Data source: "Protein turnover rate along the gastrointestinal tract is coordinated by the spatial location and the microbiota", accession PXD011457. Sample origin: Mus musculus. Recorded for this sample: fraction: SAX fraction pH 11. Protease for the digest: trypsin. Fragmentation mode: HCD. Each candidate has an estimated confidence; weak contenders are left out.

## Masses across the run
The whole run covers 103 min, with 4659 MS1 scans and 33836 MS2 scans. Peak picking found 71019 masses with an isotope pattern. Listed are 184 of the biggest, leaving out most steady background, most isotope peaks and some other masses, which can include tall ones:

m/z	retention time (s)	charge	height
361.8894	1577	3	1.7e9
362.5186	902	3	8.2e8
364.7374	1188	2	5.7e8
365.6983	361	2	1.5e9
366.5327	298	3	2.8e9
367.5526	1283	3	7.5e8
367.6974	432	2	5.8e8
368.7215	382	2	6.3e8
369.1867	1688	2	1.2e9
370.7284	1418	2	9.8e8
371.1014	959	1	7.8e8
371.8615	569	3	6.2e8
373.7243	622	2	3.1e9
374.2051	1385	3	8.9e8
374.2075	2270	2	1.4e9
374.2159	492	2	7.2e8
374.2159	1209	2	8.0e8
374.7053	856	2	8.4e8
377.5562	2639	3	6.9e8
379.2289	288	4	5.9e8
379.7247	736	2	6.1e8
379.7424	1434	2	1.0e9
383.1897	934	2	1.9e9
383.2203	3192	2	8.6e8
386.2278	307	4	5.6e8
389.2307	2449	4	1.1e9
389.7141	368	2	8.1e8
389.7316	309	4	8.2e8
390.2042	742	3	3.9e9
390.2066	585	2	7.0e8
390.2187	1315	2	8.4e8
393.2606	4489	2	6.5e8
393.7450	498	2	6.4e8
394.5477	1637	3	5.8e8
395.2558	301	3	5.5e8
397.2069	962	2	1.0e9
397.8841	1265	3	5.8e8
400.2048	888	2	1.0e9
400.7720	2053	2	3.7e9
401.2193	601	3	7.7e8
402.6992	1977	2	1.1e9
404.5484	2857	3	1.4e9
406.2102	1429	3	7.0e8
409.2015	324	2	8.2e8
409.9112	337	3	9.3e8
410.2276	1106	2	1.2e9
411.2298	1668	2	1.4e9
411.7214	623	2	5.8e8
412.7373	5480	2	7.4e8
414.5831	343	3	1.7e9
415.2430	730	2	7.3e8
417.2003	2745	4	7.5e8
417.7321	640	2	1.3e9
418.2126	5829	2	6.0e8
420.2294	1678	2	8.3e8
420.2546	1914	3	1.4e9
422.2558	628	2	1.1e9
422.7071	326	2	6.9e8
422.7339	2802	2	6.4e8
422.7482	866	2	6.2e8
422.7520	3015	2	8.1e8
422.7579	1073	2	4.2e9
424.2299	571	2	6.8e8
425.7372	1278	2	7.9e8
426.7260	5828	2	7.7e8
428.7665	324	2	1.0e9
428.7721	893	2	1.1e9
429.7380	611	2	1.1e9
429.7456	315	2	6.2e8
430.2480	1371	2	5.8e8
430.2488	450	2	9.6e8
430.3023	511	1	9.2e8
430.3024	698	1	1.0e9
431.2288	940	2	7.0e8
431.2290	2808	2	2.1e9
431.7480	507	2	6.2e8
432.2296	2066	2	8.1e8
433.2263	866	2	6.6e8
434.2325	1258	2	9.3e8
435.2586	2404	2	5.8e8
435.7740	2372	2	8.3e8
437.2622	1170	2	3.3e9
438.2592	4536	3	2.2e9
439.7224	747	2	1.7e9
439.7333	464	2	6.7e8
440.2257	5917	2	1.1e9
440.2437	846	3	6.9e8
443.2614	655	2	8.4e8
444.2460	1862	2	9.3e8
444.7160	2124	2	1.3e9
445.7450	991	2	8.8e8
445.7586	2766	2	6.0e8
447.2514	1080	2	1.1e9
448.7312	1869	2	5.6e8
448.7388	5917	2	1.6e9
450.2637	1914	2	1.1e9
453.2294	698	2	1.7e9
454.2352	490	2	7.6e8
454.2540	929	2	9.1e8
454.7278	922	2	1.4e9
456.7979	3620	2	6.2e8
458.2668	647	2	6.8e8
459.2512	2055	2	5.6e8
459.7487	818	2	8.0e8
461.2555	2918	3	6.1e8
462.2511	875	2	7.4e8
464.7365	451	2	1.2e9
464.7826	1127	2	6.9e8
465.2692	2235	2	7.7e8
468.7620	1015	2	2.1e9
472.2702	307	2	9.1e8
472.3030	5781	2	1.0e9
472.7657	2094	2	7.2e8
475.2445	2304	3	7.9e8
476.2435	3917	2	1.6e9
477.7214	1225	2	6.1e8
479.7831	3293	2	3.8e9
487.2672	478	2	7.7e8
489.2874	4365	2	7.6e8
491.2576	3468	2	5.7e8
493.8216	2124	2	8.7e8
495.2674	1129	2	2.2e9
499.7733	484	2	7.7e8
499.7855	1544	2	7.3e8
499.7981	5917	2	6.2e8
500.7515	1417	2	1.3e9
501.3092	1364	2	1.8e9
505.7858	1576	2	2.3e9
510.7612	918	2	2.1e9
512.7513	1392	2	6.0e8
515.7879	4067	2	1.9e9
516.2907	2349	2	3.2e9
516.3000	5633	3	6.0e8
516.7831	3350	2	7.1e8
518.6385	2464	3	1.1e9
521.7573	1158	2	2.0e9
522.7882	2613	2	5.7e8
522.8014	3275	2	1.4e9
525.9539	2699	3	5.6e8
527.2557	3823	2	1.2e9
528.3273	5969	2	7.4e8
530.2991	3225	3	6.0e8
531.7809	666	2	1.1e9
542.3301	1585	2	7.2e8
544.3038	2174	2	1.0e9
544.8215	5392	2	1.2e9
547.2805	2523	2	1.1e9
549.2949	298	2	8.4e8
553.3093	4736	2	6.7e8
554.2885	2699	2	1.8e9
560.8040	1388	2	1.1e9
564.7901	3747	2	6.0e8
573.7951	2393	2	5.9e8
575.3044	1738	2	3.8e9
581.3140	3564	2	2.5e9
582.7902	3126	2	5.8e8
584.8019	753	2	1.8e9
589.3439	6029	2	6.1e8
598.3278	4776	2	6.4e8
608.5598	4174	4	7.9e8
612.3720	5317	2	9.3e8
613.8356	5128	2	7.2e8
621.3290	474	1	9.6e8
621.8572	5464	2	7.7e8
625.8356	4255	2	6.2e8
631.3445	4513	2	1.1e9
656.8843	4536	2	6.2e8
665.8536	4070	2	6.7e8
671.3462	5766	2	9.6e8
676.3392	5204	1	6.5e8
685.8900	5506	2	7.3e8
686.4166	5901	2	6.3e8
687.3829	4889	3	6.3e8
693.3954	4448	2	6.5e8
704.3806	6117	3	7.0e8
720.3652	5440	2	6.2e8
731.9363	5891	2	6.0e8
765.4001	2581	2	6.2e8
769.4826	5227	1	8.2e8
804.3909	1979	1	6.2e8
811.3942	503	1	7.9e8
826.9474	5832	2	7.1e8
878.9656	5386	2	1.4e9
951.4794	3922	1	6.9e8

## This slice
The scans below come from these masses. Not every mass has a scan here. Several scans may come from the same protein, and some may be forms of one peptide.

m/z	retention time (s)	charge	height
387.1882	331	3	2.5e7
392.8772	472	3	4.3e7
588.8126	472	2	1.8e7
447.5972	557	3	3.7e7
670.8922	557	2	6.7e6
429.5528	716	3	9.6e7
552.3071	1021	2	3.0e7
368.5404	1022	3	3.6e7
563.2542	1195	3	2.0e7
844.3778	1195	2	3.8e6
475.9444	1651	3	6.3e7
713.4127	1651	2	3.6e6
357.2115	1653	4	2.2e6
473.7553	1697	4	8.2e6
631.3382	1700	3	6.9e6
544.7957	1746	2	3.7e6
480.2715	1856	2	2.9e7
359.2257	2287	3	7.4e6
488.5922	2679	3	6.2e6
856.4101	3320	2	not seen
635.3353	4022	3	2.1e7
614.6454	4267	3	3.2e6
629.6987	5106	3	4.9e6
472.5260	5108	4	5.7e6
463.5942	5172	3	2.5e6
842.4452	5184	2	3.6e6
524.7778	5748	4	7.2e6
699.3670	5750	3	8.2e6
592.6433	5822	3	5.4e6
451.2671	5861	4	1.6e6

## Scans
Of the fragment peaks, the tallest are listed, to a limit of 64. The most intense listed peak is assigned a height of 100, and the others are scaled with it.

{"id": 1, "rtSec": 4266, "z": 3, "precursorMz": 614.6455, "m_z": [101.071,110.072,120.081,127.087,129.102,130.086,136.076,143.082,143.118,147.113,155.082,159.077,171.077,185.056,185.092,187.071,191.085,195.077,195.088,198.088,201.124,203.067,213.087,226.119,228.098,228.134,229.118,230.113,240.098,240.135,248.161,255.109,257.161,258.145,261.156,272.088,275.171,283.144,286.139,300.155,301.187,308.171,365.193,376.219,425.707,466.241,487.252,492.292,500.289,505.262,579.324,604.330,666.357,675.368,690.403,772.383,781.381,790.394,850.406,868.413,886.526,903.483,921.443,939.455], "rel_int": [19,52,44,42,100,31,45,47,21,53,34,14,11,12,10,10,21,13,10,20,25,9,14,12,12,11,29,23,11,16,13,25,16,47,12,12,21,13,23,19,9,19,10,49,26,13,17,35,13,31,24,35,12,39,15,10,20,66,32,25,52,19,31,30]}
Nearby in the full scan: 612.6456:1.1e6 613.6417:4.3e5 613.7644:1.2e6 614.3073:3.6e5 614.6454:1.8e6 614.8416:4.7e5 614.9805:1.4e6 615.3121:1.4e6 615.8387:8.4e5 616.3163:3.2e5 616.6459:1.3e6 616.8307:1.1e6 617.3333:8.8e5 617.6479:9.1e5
Peak identities: 101.07 is imm(Q), 110.07 is imm(H), 129.10 is y(1)-H2O, 130.09 is y(1)-NH3, 143.12 is a(2), 147.11 is y(1), 159.08 is int(GT), 185.06 is int(SD-H2O), 187.07 is int(DA), 195.09 is int(HG), 201.12 is int(LS), 203.07 is int(SD), 229.12 is int(LD), 230.11 is int(TQ), 257.16 is y(2)-H2O, 258.15 is y(2)-NH3, 275.17 is y(2), 286.14 is int(DAV), 300.16 is int(ALD), 308.17 is b(3), 365.19 is b(4), 376.22 is y(3), 425.71 is b(9)-H2O++, 466.24 is b(5), 487.25 is y(4)-H2O, 505.26 is y(4), 579.32 is b(6), 604.33 is y(5), 666.36 is b(7), 675.37 is y(6), 772.38 is y(7)-H2O, 781.38 is b(8), 790.39 is y(7), 850.41 is b(9)-H2O, 868.41 is b(9), 903.48 is y(8), 921.44 is b(10)-H2O, 939.46 is b(10)
Match: VAHGTLSDSALDAVETQK (0.99)

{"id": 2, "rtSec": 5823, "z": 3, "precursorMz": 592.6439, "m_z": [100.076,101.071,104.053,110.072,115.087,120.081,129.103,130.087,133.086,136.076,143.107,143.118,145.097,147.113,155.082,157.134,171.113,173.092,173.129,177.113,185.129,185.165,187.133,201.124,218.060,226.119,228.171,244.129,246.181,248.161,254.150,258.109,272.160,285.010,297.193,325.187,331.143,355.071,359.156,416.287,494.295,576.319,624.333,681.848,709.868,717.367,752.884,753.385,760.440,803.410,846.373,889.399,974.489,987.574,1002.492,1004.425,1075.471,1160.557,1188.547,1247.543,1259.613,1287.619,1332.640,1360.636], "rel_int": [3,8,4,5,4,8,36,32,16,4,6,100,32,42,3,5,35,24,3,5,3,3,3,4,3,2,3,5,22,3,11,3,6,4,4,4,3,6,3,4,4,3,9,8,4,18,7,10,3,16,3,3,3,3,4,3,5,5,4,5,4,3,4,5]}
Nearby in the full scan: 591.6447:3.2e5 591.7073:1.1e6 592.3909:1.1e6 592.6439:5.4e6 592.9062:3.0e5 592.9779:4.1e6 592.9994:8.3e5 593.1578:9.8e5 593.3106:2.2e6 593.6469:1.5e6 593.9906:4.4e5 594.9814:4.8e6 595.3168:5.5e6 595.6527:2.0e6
Peak identities: 104.05 is imm(M), 129.10 is y(1)-H2O, 130.09 is y(1)-NH3, 143.12 is a(2), 145.10 is int(TA-CO), 147.11 is y(1), 155.08 is int(TA-H2O), 157.13 is int(LA-CO), 171.11 is b(2), 173.09 is int(TA), 173.13 is int(VT-CO), 185.13 is int(LA), 201.12 is int(VT), 218.06 is int(C[+57.0215]G), 226.12 is int(TAA-H2O), 228.17 is y(2)-H2O, 244.13 is int(TAA), 246.18 is y(2), 254.15 is b(3)-H2O, 258.11 is int(AAD), 272.16 is b(3), 325.19 is b(4)-H2O, 331.14 is int(C[+57.0215]GL), 359.16 is int(TAAD), 416.29 is y(4), 494.30 is y(9)++, 576.32 is y(5), 624.33 is y(11)++, 681.85 is y(12)++, 717.37 is y(13)++, 752.88 is y(14)++, 753.39 is y(14)++ M+1, 760.44 is y(7), 803.41 is y(15)++, 987.57 is y(9), 1332.64 is a(13), 1360.64 is b(13)
Match: AVTAADMEARLAC[+57.0215]GLVK (0.99)

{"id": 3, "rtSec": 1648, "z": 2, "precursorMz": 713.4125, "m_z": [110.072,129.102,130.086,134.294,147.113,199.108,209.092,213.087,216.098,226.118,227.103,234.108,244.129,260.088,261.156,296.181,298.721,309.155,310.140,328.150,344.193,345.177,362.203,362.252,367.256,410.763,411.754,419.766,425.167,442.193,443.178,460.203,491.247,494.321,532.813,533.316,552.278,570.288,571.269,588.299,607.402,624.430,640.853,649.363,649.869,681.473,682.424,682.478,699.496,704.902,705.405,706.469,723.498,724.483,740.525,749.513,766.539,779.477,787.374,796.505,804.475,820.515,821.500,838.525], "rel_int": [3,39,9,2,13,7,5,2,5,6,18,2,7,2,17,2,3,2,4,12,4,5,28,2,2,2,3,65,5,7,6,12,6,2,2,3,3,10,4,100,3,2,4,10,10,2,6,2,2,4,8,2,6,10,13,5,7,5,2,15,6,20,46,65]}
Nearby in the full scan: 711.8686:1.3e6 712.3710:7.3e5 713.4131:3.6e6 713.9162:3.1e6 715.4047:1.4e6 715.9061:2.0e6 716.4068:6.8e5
Peak identities: 129.10 is y(1)-H2O, 130.09 is y(1)-NH3, 147.11 is y(1), 199.11 is int(PE-CO), 209.09 is int(PE-H2O), 213.09 is int(DP), 216.10 is int(TN), 227.10 is int(PE), 244.13 is y(2)-NH3, 261.16 is y(2), 296.18 is b(2)-NH3, 310.14 is int(PET-H2O), 328.15 is int(PET), 344.19 is y(3)-H2O, 345.18 is y(3)-NH3, 362.20 is y(3), 362.25 is b(6)++, 410.76 is b(7)-H2O++, 419.77 is b(7)++, 442.19 is int(PETN), 443.18 is int(DPET), 491.25 is y(4), 494.32 is b(4)-NH3, 532.81 is b(9)++, 533.32 is b(9)++ M+1, 570.29 is y(5)-H2O, 571.27 is y(5)-NH3, 588.30 is y(5), 607.40 is b(5)-NH3, 624.43 is b(5), 704.90 is p-NH3++, 706.47 is b(6)-NH3, 723.50 is b(6), 820.52 is b(7)-H2O, 821.50 is b(7)-NH3, 838.53 is b(7)
Match: RRVVIVDPETNK (0.99)

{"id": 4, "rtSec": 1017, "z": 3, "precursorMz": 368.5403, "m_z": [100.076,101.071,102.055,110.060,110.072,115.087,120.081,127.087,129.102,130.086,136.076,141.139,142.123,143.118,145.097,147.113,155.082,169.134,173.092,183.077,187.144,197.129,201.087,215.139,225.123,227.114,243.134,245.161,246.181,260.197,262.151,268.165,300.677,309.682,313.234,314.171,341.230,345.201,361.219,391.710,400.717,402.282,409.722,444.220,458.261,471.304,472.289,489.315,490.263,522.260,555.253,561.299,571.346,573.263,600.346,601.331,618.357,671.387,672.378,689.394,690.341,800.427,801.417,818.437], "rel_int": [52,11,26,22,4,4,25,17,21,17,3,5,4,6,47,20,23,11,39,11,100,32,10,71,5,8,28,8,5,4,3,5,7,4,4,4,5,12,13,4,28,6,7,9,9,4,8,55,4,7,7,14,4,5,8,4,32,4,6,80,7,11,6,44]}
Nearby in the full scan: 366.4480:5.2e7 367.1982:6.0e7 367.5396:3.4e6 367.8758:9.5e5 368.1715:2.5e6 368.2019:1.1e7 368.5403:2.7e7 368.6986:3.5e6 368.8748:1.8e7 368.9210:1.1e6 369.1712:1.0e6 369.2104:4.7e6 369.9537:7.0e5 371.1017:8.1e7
Peak identities: 102.06 is imm(E), 129.10 is y(1)-H2O, 130.09 is y(1)-NH3, 145.10 is a(2), 147.11 is y(1), 155.08 is b(2)-H2O, 173.09 is b(2), 183.08 is int(EA-H2O), 187.14 is int(TL-CO), 197.13 is int(TL-H2O), 201.09 is int(EA), 215.14 is int(TL), 225.12 is int(LE-H2O), 243.13 is int(LE), 245.16 is y(4)++, 246.18 is y(2), 268.17 is b(3)-H2O, 300.68 is y(5)-H2O++, 309.68 is y(5)++, 314.17 is int(LEA), 345.20 is y(6)++, 400.72 is y(7)-H2O++, 402.28 is y(3), 409.72 is y(7)++, 444.22 is int(AESR), 471.30 is y(4)-H2O, 472.29 is y(4)-NH3, 489.32 is y(4), 600.35 is y(5)-H2O, 601.33 is y(5)-NH3, 618.36 is y(5), 671.39 is y(6)-H2O, 689.39 is y(6), 800.43 is y(7)-H2O, 801.42 is y(7)-NH3, 818.44 is y(7)
Match: ATLEAESRVK (0.99)

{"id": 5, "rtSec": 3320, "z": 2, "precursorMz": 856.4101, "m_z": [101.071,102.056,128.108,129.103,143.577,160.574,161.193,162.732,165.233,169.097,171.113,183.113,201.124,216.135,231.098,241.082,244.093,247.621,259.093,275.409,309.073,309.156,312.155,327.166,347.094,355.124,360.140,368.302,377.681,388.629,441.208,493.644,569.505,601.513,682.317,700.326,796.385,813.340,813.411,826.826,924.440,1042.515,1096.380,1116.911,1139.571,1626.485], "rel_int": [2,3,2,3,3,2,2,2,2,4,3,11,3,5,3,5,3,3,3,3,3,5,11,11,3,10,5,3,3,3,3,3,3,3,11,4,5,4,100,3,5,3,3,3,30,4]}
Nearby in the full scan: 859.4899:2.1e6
Peak identities: 101.07 is imm(Q), 102.06 is imm(E), 183.11 is b(2)-H2O, 201.12 is b(2), 231.10 is int(TE), 241.08 is int(EE-H2O), 244.09 is int(EN), 259.09 is int(EE), 309.16 is int(PTQ-H2O), 312.16 is b(3)-H2O, 327.17 is int(PTQ), 360.14 is int(TEE), 441.21 is int(NPTQ), 682.32 is int(PPSRED), 796.39 is y(7)-NH3, 813.41 is y(7), 924.44 is y(8)-NH3, 1042.52 is y(9), 1139.57 is y(10)
Match: VTEENPTQPPSREDL (0.90)

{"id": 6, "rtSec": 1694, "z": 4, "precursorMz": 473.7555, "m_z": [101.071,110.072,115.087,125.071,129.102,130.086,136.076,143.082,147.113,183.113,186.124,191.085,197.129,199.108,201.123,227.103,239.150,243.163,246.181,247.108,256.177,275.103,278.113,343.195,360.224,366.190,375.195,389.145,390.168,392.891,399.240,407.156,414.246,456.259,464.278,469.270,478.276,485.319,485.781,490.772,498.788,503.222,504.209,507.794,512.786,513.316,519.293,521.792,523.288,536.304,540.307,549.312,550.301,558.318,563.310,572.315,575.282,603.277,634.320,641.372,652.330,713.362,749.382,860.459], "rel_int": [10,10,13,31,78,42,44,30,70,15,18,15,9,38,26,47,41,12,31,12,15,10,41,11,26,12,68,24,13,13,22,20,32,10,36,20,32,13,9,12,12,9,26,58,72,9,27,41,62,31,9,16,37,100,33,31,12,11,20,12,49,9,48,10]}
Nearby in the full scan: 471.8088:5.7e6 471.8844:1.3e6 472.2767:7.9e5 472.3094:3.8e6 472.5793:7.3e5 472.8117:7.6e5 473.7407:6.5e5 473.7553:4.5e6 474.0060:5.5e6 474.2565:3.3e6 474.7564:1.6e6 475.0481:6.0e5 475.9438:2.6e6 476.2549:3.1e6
Peak identities: 101.07 is imm(Q), 129.10 is y(1)-H2O, 130.09 is y(1)-NH3, 136.08 is imm(Y), 147.11 is y(1), 199.11 is int(TP), 227.10 is int(PE), 239.15 is b(2)-NH3, 246.18 is y(2), 256.18 is b(2), 278.11 is int(YN), 343.20 is y(3)-NH3, 360.22 is y(3), 366.19 is y(6)-H2O++, 375.20 is y(6)++, 389.15 is int(EYN-H2O), 390.17 is int(PEY), 399.24 is b(7)++, 407.16 is int(EYN), 414.25 is b(4), 469.27 is b(9)-H2O++, 478.28 is b(9)++, 485.32 is a(5), 504.21 is int(PEYN), 512.79 is b(10)-H2O++, 513.32 is b(5), 521.79 is b(10)++, 523.29 is y(4), 563.31 is b(11)-H2O++, 572.32 is b(11)++, 603.28 is int(PEYNV), 634.32 is y(5)-H2O, 641.37 is b(6), 652.33 is y(5), 749.38 is y(6)
Match: VRSAVQRGTSTPEYNVK (0.99)

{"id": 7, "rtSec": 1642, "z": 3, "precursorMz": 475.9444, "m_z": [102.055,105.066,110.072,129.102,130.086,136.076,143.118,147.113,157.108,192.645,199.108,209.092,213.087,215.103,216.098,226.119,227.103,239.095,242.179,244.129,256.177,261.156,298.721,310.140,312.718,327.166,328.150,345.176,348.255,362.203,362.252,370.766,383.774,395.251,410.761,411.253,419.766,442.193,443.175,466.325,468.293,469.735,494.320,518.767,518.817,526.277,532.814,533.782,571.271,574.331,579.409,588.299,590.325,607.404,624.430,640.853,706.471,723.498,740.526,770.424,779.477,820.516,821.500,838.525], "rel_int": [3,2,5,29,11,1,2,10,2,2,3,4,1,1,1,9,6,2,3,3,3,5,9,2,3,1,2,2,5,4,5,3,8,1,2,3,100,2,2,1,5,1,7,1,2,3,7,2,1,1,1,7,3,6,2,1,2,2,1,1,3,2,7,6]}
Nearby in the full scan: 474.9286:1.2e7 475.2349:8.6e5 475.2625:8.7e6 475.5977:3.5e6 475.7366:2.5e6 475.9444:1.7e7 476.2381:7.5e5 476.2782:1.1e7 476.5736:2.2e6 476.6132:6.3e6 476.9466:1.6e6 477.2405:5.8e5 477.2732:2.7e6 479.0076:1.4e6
The same neutral mass as scan 3, at another charge and at about the same time. Recurring here: that scan's b(6)++, b(7), b(7)++, b(9)++, y(1), y(2), y(3) and y(5).
Peak identities: 102.06 is imm(E), 129.10 is y(1)-H2O, 130.09 is y(1)-NH3, 147.11 is y(1), 157.11 is b(2)++, 199.11 is int(PE-CO), 209.09 is int(PE-H2O), 213.09 is int(DP), 215.10 is int(VD), 216.10 is int(TN), 227.10 is int(PE), 244.13 is y(2)-NH3, 256.18 is b(4)++, 261.16 is y(2), 310.14 is int(PET-H2O), 312.72 is b(5)++, 328.15 is int(PET), 345.18 is y(3)-NH3, 362.20 is y(3), 362.25 is b(6)++, 395.25 is b(3)-NH3, 410.76 is b(7)-H2O++, 411.25 is b(7)-NH3++, 419.77 is b(7)++, 442.19 is int(PETN), 443.18 is int(DPET), 468.29 is b(8)++, 494.32 is b(4)-NH3, 532.81 is b(9)++, 571.27 is y(5)-NH3, 574.33 is b(10)-H2O++, 588.30 is y(5), 607.40 is b(5)-NH3, 624.43 is b(5), 706.47 is b(6)-NH3, 723.50 is b(6), 820.52 is b(7)-H2O, 821.50 is b(7)-NH3, 838.53 is b(7)
Match: RRVVIVDPETNK (0.99)

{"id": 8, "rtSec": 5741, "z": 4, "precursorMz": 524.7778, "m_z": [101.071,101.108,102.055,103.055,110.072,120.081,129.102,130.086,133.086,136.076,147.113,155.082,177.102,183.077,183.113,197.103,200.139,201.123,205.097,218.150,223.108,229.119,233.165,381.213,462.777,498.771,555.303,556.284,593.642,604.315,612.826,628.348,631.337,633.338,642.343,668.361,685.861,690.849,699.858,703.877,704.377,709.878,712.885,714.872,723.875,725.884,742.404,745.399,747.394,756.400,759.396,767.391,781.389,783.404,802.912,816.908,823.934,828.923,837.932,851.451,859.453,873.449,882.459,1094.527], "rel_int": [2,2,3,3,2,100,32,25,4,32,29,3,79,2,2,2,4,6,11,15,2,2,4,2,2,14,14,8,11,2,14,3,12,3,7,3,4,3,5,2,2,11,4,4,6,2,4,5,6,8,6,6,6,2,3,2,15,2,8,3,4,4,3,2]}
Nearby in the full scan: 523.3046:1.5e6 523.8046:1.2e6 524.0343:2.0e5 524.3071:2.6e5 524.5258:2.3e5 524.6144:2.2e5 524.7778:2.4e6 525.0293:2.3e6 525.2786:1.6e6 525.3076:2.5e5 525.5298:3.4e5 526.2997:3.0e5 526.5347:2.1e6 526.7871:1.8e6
Peak identities: 101.07 is imm(Q), 101.11 is imm(K), 120.08 is imm(F), 129.10 is y(1)-H2O, 130.09 is y(1)-NH3, 136.08 is imm(Y), 147.11 is y(1), 177.10 is a(2), 200.14 is y(2)-H2O, 201.12 is y(2)-NH3, 205.10 is b(2), 218.15 is y(2), 229.12 is int(ID), 381.21 is y(3), 555.30 is y(15)+++, 593.64 is y(16)+++, 631.34 is y(17)+++, 668.36 is y(6), 714.87 is b(13)++, 725.88 is y(13)++, 823.93 is y(15)-NH3++
Match: GFIDGRAAQRLQDISSYAK (0.90)

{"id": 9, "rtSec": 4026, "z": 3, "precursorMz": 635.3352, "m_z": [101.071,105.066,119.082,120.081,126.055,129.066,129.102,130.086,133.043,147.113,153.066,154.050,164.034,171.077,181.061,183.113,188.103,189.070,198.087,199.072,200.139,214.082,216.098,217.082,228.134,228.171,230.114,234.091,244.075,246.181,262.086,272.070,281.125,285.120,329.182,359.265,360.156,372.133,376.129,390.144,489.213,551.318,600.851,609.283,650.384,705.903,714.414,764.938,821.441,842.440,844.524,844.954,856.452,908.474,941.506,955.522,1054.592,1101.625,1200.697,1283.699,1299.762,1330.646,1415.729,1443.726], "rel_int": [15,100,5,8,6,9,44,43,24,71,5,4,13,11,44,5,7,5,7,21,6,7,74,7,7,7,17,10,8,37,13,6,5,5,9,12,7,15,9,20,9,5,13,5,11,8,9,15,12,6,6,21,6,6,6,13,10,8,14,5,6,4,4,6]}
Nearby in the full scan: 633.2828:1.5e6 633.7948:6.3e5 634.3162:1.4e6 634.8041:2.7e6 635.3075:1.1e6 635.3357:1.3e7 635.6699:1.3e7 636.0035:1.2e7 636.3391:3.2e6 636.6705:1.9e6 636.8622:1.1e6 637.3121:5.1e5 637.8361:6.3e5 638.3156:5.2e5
Peak identities: 101.07 is imm(Q), 129.10 is y(1)-H2O, 130.09 is y(1)-NH3, 133.04 is imm(C(cam)), 147.11 is y(1), 188.10 is a(2), 198.09 is b(2)-H2O, 199.07 is b(2)-NH3, 200.14 is int(QV-CO), 216.10 is b(2), 217.08 is int(ES), 228.13 is int(QV), 228.17 is y(2)-H2O, 230.11 is int(TQ), 234.09 is int(C[+57.0215]T-CO), 244.08 is int(C[+57.0215]T-H2O), 246.18 is y(2), 262.09 is int(C[+57.0215]T), 329.18 is int(TQV), 359.27 is y(3), 372.13 is int(QC[+57.0215]T-H2O), 376.13 is b(3), 390.14 is int(QC[+57.0215]T), 489.21 is int(C[+57.0215]TQV), 551.32 is y(9)++, 600.85 is y(10)++, 650.38 is y(11)++, 705.90 is y(12)-NH3++, 714.41 is y(12)++, 764.94 is y(13)++, 844.52 is y(7), 844.95 is y(14)++, 1101.63 is y(9), 1200.70 is y(10), 1299.76 is y(11)
Match: SQC[+57.0215]TQVVQERESLLVK (0.99)

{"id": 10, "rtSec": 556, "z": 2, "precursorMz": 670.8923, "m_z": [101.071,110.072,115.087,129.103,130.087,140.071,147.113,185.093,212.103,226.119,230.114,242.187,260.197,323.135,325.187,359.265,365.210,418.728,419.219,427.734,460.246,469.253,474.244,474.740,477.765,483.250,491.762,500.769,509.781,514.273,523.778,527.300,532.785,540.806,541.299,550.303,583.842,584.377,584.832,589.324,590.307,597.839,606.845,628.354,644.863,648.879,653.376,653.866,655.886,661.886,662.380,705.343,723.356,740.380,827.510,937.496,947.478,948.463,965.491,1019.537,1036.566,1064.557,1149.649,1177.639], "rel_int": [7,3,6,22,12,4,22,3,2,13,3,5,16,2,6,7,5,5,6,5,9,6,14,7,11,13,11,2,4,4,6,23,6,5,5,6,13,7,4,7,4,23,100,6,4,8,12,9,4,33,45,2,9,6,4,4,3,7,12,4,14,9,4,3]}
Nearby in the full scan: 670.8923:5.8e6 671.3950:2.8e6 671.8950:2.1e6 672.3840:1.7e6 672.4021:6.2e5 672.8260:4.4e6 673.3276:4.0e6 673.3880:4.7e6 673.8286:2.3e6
Peak identities: 101.07 is a(1), 129.10 is y(1)-H2O, 130.09 is y(1)-NH3, 147.11 is y(1), 185.09 is int(SP), 212.10 is b(2)-H2O, 226.12 is int(PQ), 230.11 is b(2), 242.19 is y(2)-H2O, 260.20 is y(2), 325.19 is int(PQV), 359.27 is y(3), 418.73 is b(7)-H2O++, 419.22 is b(7)-NH3++, 427.73 is b(7)++, 469.25 is int(RSPQ), 483.25 is b(8)-NH3++, 491.76 is b(8)++, 514.27 is b(4), 532.79 is b(9)-NH3++, 541.30 is b(9)++, 584.38 is y(5), 589.32 is b(10)-NH3++, 597.84 is b(10)++, 661.89 is p-H2O++, 662.38 is p-NH3++, 740.38 is b(6)-NH3, 827.51 is y(7), 965.49 is b(8)-NH3, 1064.56 is b(9)-NH3, 1177.64 is b(10)-NH3
Match: QTQRRSPQVLK (0.99)

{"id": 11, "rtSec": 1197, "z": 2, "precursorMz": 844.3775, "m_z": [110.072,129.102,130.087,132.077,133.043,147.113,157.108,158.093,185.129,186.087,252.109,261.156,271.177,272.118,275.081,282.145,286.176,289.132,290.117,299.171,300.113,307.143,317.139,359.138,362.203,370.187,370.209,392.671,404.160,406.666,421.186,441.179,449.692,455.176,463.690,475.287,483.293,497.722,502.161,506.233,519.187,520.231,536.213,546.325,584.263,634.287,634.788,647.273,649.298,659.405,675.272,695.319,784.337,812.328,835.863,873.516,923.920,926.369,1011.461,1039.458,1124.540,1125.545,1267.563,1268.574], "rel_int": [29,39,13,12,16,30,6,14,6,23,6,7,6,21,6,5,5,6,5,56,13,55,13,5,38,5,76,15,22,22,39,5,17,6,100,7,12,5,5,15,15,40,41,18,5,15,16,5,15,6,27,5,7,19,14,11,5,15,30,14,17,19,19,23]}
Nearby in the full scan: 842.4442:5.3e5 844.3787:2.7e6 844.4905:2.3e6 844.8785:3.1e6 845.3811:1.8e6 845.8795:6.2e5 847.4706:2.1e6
Peak identities: 110.07 is imm(H), 129.10 is y(1)-H2O, 130.09 is y(1)-NH3, 133.04 is imm(C(cam)), 147.11 is y(1), 252.11 is int(HN), 275.08 is int(NC[+57.0215]), 289.13 is y(2)-H2O, 290.12 is y(2)-NH3, 300.11 is b(2)-NH3, 307.14 is y(2), 317.14 is b(2), 359.14 is int(C[+57.0215]PT), 404.16 is y(3)-NH3, 406.67 is b(6)++, 421.19 is y(3), 455.18 is b(7)-NH3++, 463.69 is b(7)++, 519.19 is y(4)-NH3, 520.23 is b(8)++, 536.21 is y(4), 634.29 is b(10)++, 634.79 is b(10)++ M+1, 647.27 is a(5), 649.30 is y(5), 675.27 is b(5), 784.34 is a(6), 812.33 is b(6), 835.86 is p-NH3++, 926.37 is b(7), 1011.46 is a(8), 1039.46 is b(8), 1267.56 is b(10), 1268.57 is b(10) M+1
Match: RC[+57.0215]PTC[+57.0215]HNIIDNC[+57.0215]K (0.99)

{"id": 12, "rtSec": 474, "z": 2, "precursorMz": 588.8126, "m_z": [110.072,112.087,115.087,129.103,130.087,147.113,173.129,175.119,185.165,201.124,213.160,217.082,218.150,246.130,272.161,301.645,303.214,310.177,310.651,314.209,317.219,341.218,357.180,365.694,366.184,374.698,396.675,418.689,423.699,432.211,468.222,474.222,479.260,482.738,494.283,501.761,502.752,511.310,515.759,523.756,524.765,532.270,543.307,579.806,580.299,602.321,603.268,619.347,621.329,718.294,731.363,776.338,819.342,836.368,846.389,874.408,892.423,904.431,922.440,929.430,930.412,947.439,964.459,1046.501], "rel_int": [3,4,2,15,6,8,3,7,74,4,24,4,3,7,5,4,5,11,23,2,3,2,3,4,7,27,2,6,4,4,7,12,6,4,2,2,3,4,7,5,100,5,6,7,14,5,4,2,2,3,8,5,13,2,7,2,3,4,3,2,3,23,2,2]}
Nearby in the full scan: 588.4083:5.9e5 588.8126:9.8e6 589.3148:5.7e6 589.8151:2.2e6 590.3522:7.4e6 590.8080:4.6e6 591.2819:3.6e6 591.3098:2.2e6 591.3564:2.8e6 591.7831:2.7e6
Peak identities: 112.09 is imm(R-NH3), 129.10 is y(1)-H2O, 130.09 is y(1)-NH3, 147.11 is y(1), 173.13 is int(VT-CO), 185.17 is a(2), 201.12 is int(VT), 213.16 is b(2), 217.08 is int(TD), 303.21 is y(2), 310.18 is y(4)++, 314.21 is b(3), 365.69 is y(5)-H2O++, 366.18 is y(5)-NH3++, 374.70 is y(5)++, 423.70 is y(6)-NH3++, 432.21 is y(6)++, 474.22 is y(7)-NH3++, 482.74 is y(7)++, 515.76 is b(8)++, 523.76 is y(8)-NH3++, 532.27 is y(8)++, 579.81 is p-H2O++, 580.30 is p-NH3++, 602.32 is y(4)-NH3, 619.35 is y(4), 731.36 is y(5)-NH3, 846.39 is y(6)-NH3, 874.41 is b(7), 947.44 is y(7)-NH3, 964.46 is y(7), 1046.50 is y(8)-NH3
Match: LVTDEC[+57.0215]RRK (0.99)

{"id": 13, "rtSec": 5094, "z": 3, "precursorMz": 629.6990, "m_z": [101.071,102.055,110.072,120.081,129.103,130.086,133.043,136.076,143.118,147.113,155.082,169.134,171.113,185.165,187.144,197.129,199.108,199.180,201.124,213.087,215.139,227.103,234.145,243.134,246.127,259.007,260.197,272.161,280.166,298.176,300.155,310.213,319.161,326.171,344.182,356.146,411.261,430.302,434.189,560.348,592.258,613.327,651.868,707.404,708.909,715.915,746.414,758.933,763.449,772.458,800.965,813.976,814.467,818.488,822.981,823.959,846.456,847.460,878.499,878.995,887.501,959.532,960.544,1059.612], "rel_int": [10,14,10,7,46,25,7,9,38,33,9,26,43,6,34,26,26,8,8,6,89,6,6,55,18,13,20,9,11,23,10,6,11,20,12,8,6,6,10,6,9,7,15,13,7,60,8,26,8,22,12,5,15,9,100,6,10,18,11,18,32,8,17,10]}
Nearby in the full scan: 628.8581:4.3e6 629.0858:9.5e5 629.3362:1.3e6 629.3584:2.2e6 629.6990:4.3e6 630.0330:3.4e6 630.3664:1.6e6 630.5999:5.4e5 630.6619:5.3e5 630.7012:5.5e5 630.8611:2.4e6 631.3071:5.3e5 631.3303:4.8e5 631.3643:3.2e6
Peak identities: 101.07 is imm(Q), 102.06 is imm(E), 120.08 is imm(F), 129.10 is y(1)-H2O, 130.09 is y(1)-NH3, 143.12 is int(LG-CO), 147.11 is y(1), 171.11 is int(LG), 201.12 is y(4)-NH3++, 215.14 is a(2), 243.13 is b(2), 260.20 is y(2), 272.16 is int(TLG), 326.17 is b(3)-H2O, 344.18 is b(3), 707.40 is y(13)-NH3++, 715.92 is y(13)++, 763.45 is y(14)-H2O++, 772.46 is y(14)++, 813.98 is y(15)-H2O++, 814.47 is y(15)-NH3++, 818.49 is y(7), 822.98 is y(15)++, 878.50 is y(16)-H2O++, 879.00 is y(16)-NH3++, 887.50 is y(16)++
Match: LETLGIGQRTPFRTGIK (0.90)
Probable second peptide in the scan: TPVLTADEGILK/2 at m/z 628.86, with 199.11 is b(2), 298.18 is b(3), 411.26 is b(4), 430.30 is y(4), 846.46 is y(8)

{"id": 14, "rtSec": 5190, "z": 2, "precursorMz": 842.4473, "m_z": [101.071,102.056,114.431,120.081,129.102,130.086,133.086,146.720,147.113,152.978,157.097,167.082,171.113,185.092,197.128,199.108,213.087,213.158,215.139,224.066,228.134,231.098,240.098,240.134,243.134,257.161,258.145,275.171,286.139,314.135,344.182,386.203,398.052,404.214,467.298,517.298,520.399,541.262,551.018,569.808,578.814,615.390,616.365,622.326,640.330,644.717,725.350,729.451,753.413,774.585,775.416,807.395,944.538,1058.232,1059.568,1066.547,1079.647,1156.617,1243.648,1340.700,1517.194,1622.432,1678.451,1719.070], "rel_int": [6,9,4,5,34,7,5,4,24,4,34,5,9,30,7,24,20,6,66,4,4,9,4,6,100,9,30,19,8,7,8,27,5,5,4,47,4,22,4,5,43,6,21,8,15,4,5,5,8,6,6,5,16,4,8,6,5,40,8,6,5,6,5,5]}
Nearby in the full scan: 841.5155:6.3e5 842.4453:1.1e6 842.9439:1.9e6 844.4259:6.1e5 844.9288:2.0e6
Peak identities: 101.07 is imm(Q), 102.06 is imm(E), 129.10 is y(1)-H2O, 130.09 is y(1)-NH3, 147.11 is y(1), 157.10 is int(PS-CO), 167.08 is int(PS-H2O), 171.11 is int(TP-CO), 185.09 is int(PS), 199.11 is int(TP), 213.09 is int(PD), 213.16 is int(LV), 215.14 is a(2), 228.13 is int(NL), 231.10 is int(ET), 243.13 is b(2), 257.16 is y(2)-H2O, 258.15 is y(2)-NH3, 275.17 is y(2), 286.14 is int(TPS), 314.14 is int(PDT), 344.18 is b(3), 386.20 is y(3)-H2O, 404.21 is y(3), 517.30 is y(4), 541.26 is int(PDTNL), 569.81 is y(10)-H2O++, 578.81 is y(10)++, 616.37 is y(5), 622.33 is y(11)++, 640.33 is int(PDTNLV), 729.45 is y(6), 944.54 is y(8), 1059.57 is y(9), 1156.62 is y(10), 1243.65 is y(11), 1340.70 is y(12)
Match: LETPSPDTNLVLEQK (0.99)

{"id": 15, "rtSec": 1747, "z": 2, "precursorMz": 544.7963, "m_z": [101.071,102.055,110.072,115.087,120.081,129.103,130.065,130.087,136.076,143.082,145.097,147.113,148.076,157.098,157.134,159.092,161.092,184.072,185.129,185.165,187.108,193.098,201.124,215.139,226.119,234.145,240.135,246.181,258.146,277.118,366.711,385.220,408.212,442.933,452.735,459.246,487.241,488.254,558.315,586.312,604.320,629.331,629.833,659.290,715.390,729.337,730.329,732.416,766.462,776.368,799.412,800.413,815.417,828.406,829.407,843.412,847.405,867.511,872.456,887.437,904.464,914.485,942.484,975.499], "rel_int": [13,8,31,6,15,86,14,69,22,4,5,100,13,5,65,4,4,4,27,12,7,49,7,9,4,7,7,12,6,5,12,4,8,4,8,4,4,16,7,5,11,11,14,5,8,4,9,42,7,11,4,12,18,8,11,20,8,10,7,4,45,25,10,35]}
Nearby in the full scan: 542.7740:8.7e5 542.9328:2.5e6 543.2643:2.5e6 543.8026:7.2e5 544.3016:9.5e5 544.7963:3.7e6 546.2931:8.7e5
Peak identities: 129.10 is y(1)-H2O, 130.09 is y(1)-NH3, 147.11 is y(1), 157.13 is a(2), 159.09 is imm(W), 185.13 is b(2), 246.18 is y(2), 366.71 is y(6)++, 452.74 is y(8)++, 487.24 is int(SRGW), 488.25 is y(9)++, 715.39 is y(6)-NH3, 732.42 is y(6), 815.42 is a(8), 843.41 is b(8), 887.44 is y(8)-NH3, 904.46 is y(8), 914.49 is a(9), 942.48 is b(9), 975.50 is y(9)
Match: LAGDSRGWVK (0.99)

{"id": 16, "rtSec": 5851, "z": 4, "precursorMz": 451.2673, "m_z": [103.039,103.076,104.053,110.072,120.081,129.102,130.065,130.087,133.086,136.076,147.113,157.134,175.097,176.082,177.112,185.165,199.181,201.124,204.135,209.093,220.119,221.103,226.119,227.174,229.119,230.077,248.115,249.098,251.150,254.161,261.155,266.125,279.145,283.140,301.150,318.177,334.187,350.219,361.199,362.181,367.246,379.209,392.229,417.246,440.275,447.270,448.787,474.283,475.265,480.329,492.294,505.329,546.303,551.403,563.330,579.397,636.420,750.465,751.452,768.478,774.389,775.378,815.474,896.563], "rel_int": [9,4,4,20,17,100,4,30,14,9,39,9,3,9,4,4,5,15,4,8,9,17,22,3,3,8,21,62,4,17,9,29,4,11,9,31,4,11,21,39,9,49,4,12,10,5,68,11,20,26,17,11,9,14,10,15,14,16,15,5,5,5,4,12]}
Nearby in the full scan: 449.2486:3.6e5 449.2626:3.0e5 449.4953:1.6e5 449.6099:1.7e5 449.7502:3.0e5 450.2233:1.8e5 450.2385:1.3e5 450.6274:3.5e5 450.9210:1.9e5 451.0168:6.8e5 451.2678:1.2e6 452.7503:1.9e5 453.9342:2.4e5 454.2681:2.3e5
Peak identities: -
Match: no peptide assigned

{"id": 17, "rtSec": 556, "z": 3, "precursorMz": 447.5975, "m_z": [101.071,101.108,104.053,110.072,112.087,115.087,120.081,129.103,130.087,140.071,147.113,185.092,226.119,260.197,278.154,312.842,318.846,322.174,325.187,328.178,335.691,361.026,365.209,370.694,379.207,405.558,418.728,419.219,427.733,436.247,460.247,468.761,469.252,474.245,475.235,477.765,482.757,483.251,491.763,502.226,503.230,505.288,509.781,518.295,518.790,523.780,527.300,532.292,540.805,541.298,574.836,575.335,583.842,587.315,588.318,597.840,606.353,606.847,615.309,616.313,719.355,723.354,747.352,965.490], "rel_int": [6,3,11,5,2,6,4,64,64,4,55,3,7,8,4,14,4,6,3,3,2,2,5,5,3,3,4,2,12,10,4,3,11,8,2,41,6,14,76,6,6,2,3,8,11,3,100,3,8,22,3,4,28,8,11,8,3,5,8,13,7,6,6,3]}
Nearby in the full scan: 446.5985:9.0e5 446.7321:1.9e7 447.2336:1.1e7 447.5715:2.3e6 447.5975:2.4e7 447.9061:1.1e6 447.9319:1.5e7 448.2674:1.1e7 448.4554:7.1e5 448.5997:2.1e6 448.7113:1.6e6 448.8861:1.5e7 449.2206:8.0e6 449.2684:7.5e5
Same neutral mass as scan 10, in a different charge state and at about the same time. The peaks in common include scan 10's b(7)++, b(8)++, b(9)++, b(10)++, y(1) and y(2).
Peak identities: 101.07 is a(1), 101.11 is imm(K), 112.09 is imm(R-NH3), 129.10 is y(1)-H2O, 130.09 is y(1)-NH3, 147.11 is y(1), 260.20 is y(2), 325.19 is int(PQV), 335.69 is b(5)++, 370.69 is b(6)-NH3++, 379.21 is b(6)++, 418.73 is b(7)-H2O++, 419.22 is b(7)-NH3++, 427.73 is b(7)++, 469.25 is int(RSPQ), 482.76 is b(8)-H2O++, 483.25 is b(8)-NH3++, 491.76 is b(8)++, 532.29 is b(9)-H2O++, 541.30 is b(9)++, 597.84 is b(10)++, 965.49 is b(8)-NH3
Match: QTQRRSPQVLK (0.99)

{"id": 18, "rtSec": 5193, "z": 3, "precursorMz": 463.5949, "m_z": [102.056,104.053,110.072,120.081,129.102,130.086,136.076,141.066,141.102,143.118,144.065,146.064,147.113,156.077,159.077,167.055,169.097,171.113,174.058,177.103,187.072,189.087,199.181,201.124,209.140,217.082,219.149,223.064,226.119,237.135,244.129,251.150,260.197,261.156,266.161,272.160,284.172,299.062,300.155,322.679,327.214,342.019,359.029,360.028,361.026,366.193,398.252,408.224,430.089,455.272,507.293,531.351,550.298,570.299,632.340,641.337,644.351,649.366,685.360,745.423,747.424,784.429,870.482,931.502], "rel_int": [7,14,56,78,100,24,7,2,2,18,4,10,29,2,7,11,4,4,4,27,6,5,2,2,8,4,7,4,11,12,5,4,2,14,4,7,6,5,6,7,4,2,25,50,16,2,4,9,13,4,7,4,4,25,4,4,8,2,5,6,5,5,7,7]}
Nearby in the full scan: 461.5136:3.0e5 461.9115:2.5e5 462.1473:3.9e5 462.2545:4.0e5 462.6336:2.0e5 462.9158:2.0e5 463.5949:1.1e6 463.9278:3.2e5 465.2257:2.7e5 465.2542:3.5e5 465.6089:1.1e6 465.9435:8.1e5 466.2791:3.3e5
Peak identities: 102.06 is imm(E), 110.07 is imm(H), 120.08 is imm(F), 129.10 is y(1)-H2O, 130.09 is y(1)-NH3, 147.11 is y(1), 177.10 is a(2), 244.13 is y(2)-NH3, 261.16 is y(2), 300.16 is int(GEL), 322.68 is y(5)++, 408.22 is y(3), 507.29 is y(4), 632.34 is b(6), 644.35 is y(5), 745.42 is b(7)
Match: GFKGELIHVFNK (0.99)
Probable second peptide in the scan: RAVAGDASESALLK/3 at m/z 463.26, with 260.20 is y(2), 327.21 is b(3), 398.25 is b(4), 455.27 is b(5), 531.35 is y(5), 570.30 is b(6), 641.34 is b(7), 747.42 is y(7)

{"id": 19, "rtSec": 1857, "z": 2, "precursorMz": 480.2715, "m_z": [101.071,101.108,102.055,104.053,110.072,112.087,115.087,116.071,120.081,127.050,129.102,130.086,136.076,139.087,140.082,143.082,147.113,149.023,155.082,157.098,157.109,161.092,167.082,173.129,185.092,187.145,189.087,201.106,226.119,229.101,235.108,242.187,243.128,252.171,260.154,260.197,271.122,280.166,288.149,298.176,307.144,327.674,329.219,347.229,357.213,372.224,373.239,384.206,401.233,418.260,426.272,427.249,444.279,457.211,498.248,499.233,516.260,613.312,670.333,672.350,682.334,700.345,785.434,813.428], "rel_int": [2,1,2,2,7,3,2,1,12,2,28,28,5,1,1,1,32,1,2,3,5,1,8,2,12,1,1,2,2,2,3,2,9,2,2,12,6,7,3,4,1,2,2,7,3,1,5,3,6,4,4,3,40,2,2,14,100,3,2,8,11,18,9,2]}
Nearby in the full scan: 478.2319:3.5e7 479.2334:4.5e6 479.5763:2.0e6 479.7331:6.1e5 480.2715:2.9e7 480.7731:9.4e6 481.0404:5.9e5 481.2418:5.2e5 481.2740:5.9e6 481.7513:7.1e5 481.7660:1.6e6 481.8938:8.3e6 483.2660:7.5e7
Peak identities: 101.11 is imm(K), 104.05 is imm(M), 112.09 is imm(R-NH3), 129.10 is y(1)-H2O, 130.09 is y(1)-NH3, 147.11 is y(1), 157.10 is int(PS-CO), 167.08 is int(PS-H2O), 185.09 is int(PS), 242.19 is y(2)-H2O, 260.15 is a(2), 260.20 is y(2), 271.12 is b(2)-NH3, 280.17 is int(PSI-H2O), 288.15 is b(2), 298.18 is int(PSI), 329.22 is y(3)-H2O, 347.23 is y(3), 373.24 is a(3), 384.21 is b(3)-NH3, 401.23 is b(3), 426.27 is y(4)-H2O, 444.28 is y(4), 457.21 is int(MLDP), 498.25 is b(4)-H2O, 499.23 is b(4)-NH3, 516.26 is b(4), 613.31 is b(5), 672.35 is a(6), 682.33 is b(6)-H2O, 700.35 is b(6), 785.43 is a(7), 813.43 is b(7)
Match: RMLDPSIK (0.99)

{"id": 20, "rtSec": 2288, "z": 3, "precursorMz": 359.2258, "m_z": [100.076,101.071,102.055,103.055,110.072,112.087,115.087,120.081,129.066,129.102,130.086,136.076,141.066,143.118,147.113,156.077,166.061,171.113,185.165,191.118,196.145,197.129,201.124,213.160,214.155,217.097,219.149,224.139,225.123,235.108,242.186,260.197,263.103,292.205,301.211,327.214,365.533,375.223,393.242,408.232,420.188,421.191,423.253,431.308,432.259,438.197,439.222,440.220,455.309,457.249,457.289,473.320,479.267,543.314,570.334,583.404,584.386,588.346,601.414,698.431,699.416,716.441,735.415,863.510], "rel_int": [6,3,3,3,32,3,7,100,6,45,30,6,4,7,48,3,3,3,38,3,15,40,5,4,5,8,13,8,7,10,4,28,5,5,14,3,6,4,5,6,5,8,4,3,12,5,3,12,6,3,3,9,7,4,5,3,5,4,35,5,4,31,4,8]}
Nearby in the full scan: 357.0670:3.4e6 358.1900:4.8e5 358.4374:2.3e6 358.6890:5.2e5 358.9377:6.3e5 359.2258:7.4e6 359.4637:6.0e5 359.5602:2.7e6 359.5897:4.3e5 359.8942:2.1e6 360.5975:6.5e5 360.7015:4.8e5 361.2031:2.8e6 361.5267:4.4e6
Peak identities: 112.09 is imm(R-NH3), 120.08 is imm(F), 129.10 is y(1)-H2O, 130.09 is y(1)-NH3, 143.12 is int(GL-CO), 147.11 is y(1), 171.11 is int(GL), 185.17 is a(2), 213.16 is b(2), 235.11 is int(FD-CO), 263.10 is int(FD), 301.21 is y(5)++, 327.21 is int(GLR), 423.25 is y(7)-H2O++, 431.31 is y(3), 432.26 is y(7)++, 455.31 is int(GLRK), 457.25 is b(4)-H2O, 584.39 is y(5)-NH3, 601.41 is y(5), 698.43 is y(6)-H2O, 699.42 is y(6)-NH3, 716.44 is y(6), 863.51 is y(7)
Match: LVFDGLRKK (0.99)

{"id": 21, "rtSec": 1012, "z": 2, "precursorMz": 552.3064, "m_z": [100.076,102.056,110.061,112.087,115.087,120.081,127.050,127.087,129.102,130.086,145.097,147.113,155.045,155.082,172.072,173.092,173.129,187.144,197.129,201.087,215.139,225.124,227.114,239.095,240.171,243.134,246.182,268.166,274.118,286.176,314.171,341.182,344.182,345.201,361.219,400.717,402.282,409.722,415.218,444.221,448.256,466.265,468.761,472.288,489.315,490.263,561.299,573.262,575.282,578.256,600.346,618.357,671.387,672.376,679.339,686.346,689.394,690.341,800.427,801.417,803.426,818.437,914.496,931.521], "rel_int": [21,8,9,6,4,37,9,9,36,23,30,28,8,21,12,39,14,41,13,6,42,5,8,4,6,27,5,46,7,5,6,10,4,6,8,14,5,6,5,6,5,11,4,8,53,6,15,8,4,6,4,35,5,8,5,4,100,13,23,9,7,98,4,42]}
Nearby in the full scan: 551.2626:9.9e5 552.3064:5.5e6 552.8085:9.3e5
Same neutral mass as scan 4, in a different charge state and at about the same time. Recurring here: scan 4's y(2), y(3), y(4), y(5), y(6), y(6)++, y(7) and y(7)++.
Peak identities: 102.06 is imm(E), 112.09 is imm(R-NH3), 129.10 is y(1)-H2O, 130.09 is y(1)-NH3, 145.10 is a(2), 147.11 is y(1), 155.08 is b(2)-H2O, 173.09 is b(2), 187.14 is int(TL-CO), 197.13 is int(TL-H2O), 201.09 is int(EA), 215.14 is int(TL), 225.12 is int(LE-H2O), 243.13 is int(LE), 246.18 is y(2), 268.17 is b(3)-H2O, 286.18 is b(3), 314.17 is int(LEA), 344.18 is int(TLE), 345.20 is y(6)++, 400.72 is y(7)-H2O++, 402.28 is y(3), 409.72 is y(7)++, 415.22 is b(4), 444.22 is int(AESR), 466.27 is y(8)++, 472.29 is y(4)-NH3, 489.32 is y(4), 600.35 is y(5)-H2O, 618.36 is y(5), 671.39 is y(6)-H2O, 689.39 is y(6), 800.43 is y(7)-H2O, 801.42 is y(7)-NH3, 818.44 is y(7), 914.50 is y(8)-NH3, 931.52 is y(8)
Match: ATLEAESRVK (0.99)

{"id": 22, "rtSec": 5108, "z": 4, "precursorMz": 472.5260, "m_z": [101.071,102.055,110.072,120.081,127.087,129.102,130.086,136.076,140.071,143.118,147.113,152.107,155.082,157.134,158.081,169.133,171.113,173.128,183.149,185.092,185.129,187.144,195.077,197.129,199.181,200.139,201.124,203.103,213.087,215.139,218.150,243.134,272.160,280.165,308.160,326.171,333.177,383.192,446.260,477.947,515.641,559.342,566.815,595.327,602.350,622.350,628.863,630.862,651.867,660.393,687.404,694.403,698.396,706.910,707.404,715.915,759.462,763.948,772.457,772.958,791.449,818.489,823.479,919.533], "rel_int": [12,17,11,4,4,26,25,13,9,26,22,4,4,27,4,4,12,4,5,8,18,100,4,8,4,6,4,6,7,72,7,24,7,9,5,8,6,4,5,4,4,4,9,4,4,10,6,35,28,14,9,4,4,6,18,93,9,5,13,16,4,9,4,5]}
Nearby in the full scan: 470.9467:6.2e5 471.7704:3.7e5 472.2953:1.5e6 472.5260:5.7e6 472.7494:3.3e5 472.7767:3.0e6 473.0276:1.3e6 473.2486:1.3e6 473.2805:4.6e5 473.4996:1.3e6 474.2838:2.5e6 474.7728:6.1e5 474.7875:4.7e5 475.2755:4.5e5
Same neutral mass as scan 13, at another charge and at about the same time. Recurring here: scan 13's b(2), y(1), y(7), y(13)++ and y(14)++.
Peak identities: 101.07 is imm(Q), 102.06 is imm(E), 120.08 is imm(F), 129.10 is y(1)-H2O, 130.09 is y(1)-NH3, 143.12 is int(LG-CO), 147.11 is y(1), 171.11 is int(LG), 201.12 is y(4)-NH3++, 215.14 is a(2), 243.13 is b(2), 272.16 is int(TLG), 326.17 is b(3)-H2O, 602.35 is y(10)++, 622.35 is y(11)-NH3++, 630.86 is y(11)++, 687.40 is y(12)++, 706.91 is y(13)-H2O++, 707.40 is y(13)-NH3++, 715.92 is y(13)++, 763.95 is y(14)-NH3++, 772.46 is y(14)++, 772.96 is y(14)++ M+1, 818.49 is y(7), 919.53 is y(8)
Match: LETLGIGQRTPFRTGIK (0.99)

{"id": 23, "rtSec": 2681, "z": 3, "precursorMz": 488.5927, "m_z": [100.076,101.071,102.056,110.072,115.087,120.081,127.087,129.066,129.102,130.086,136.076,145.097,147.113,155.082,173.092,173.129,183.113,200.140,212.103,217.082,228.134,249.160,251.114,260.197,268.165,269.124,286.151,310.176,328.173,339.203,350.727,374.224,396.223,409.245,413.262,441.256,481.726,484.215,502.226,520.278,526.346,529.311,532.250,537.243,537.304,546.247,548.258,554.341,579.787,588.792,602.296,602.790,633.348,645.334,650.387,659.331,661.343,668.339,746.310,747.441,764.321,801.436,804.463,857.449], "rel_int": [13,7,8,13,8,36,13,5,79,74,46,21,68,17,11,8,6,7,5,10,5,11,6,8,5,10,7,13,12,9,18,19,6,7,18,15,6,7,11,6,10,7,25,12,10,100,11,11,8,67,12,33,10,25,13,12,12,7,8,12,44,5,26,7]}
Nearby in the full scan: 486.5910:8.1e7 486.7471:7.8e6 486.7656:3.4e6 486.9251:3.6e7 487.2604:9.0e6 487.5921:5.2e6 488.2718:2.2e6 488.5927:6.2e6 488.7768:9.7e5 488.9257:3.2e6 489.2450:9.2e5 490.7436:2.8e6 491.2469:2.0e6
Peak identities: 102.06 is a(1), 120.08 is imm(F), 129.10 is y(1)-H2O, 130.09 is y(1)-NH3, 147.11 is y(1), 260.20 is y(2), 269.12 is b(2)-NH3, 286.15 is b(2), 328.17 is int(GRN), 350.73 is y(6)++, 441.26 is int(GRNI), 484.22 is b(4)-H2O, 502.23 is b(4), 537.24 is b(9)-H2O++, 546.25 is b(9)++, 602.79 is b(10)++, 659.33 is b(11)++, 746.31 is b(6)-H2O, 764.32 is b(6)
Match: ERESFDGRNILK (0.99)

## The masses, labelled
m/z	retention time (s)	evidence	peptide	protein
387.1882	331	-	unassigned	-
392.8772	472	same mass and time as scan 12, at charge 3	LVTDEC[+57.0215]RRK	Nt5c3a
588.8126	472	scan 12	LVTDEC[+57.0215]RRK	Nt5c3a
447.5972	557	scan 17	QTQRRSPQVLK	Ptrh2
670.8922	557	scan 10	QTQRRSPQVLK	Ptrh2
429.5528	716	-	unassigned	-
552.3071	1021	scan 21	ATLEAESRVK	Dsp
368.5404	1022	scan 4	ATLEAESRVK	Dsp
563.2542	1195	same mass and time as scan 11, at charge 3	RC[+57.0215]PTC[+57.0215]HNIIDNC[+57.0215]K	Nt5c3a
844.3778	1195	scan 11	RC[+57.0215]PTC[+57.0215]HNIIDNC[+57.0215]K	Nt5c3a
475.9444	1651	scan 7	RRVVIVDPETNK	Dsp
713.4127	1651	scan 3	RRVVIVDPETNK	Dsp
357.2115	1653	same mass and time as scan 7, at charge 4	RRVVIVDPETNK	Dsp
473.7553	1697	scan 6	VRSAVQRGTSTPEYNVK	Capn5
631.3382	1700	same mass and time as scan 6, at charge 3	VRSAVQRGTSTPEYNVK	Capn5
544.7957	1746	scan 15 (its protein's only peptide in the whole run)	LAGDSRGWVK	Engase (rests on one peptide)
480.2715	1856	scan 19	RMLDPSIK	Mat2b
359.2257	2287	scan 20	LVFDGLRKK	Dsp
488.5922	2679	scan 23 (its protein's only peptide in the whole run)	ERESFDGRNILK	Ascc1 (rests on one peptide)
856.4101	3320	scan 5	VTEENPTQPPSREDL	Creld2
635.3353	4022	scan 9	SQC[+57.0215]TQVVQERESLLVK	Dsp
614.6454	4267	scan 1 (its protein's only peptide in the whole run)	VAHGTLSDSALDAVETQK	Mcm3ap (rests on one peptide)
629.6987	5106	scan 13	LETLGIGQRTPFRTGIK	Mat2b
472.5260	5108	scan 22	LETLGIGQRTPFRTGIK	Mat2b
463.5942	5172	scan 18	GFKGELIHVFNK	Nt5c3a
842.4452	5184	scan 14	LETPSPDTNLVLEQK	Lypd8l
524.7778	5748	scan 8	GFIDGRAAQRLQDISSYAK	Dsp
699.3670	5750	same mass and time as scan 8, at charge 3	GFIDGRAAQRLQDISSYAK	Dsp
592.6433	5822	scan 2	AVTAADMEARLAC[+57.0215]GLVK	Capn5
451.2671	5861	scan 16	unassigned	-

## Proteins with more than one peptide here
- Scans 2 and 6: 2 peptides of Calpain-5 (Capn5, O08688). These scans cover residues 234-250 and 549-565 of its 640 residues.
- Scans 3, 4, 7, 8, 9, 20 and 21: 5 peptides of Desmoplakin (Dsp, E9Q557). These scans cover residues 1815-1830, 1853-1862, 1978-1986, 2476-2487 and 2766-2784 of its 2883 residues.
- Scans 11, 12 and 18: 3 peptides of Cytosolic 5'-nucleotidase 3A (Nt5c3a, Q9D020). These scans cover residues 97-118 and 236-247 of its 331 residues.
- Scans 13, 19 and 22: 2 peptides of Methionine adenosyltransferase 2 subunit beta (Mat2b, Q99LB6). These scans cover residues 238-245 and 300-316 of its 334 residues.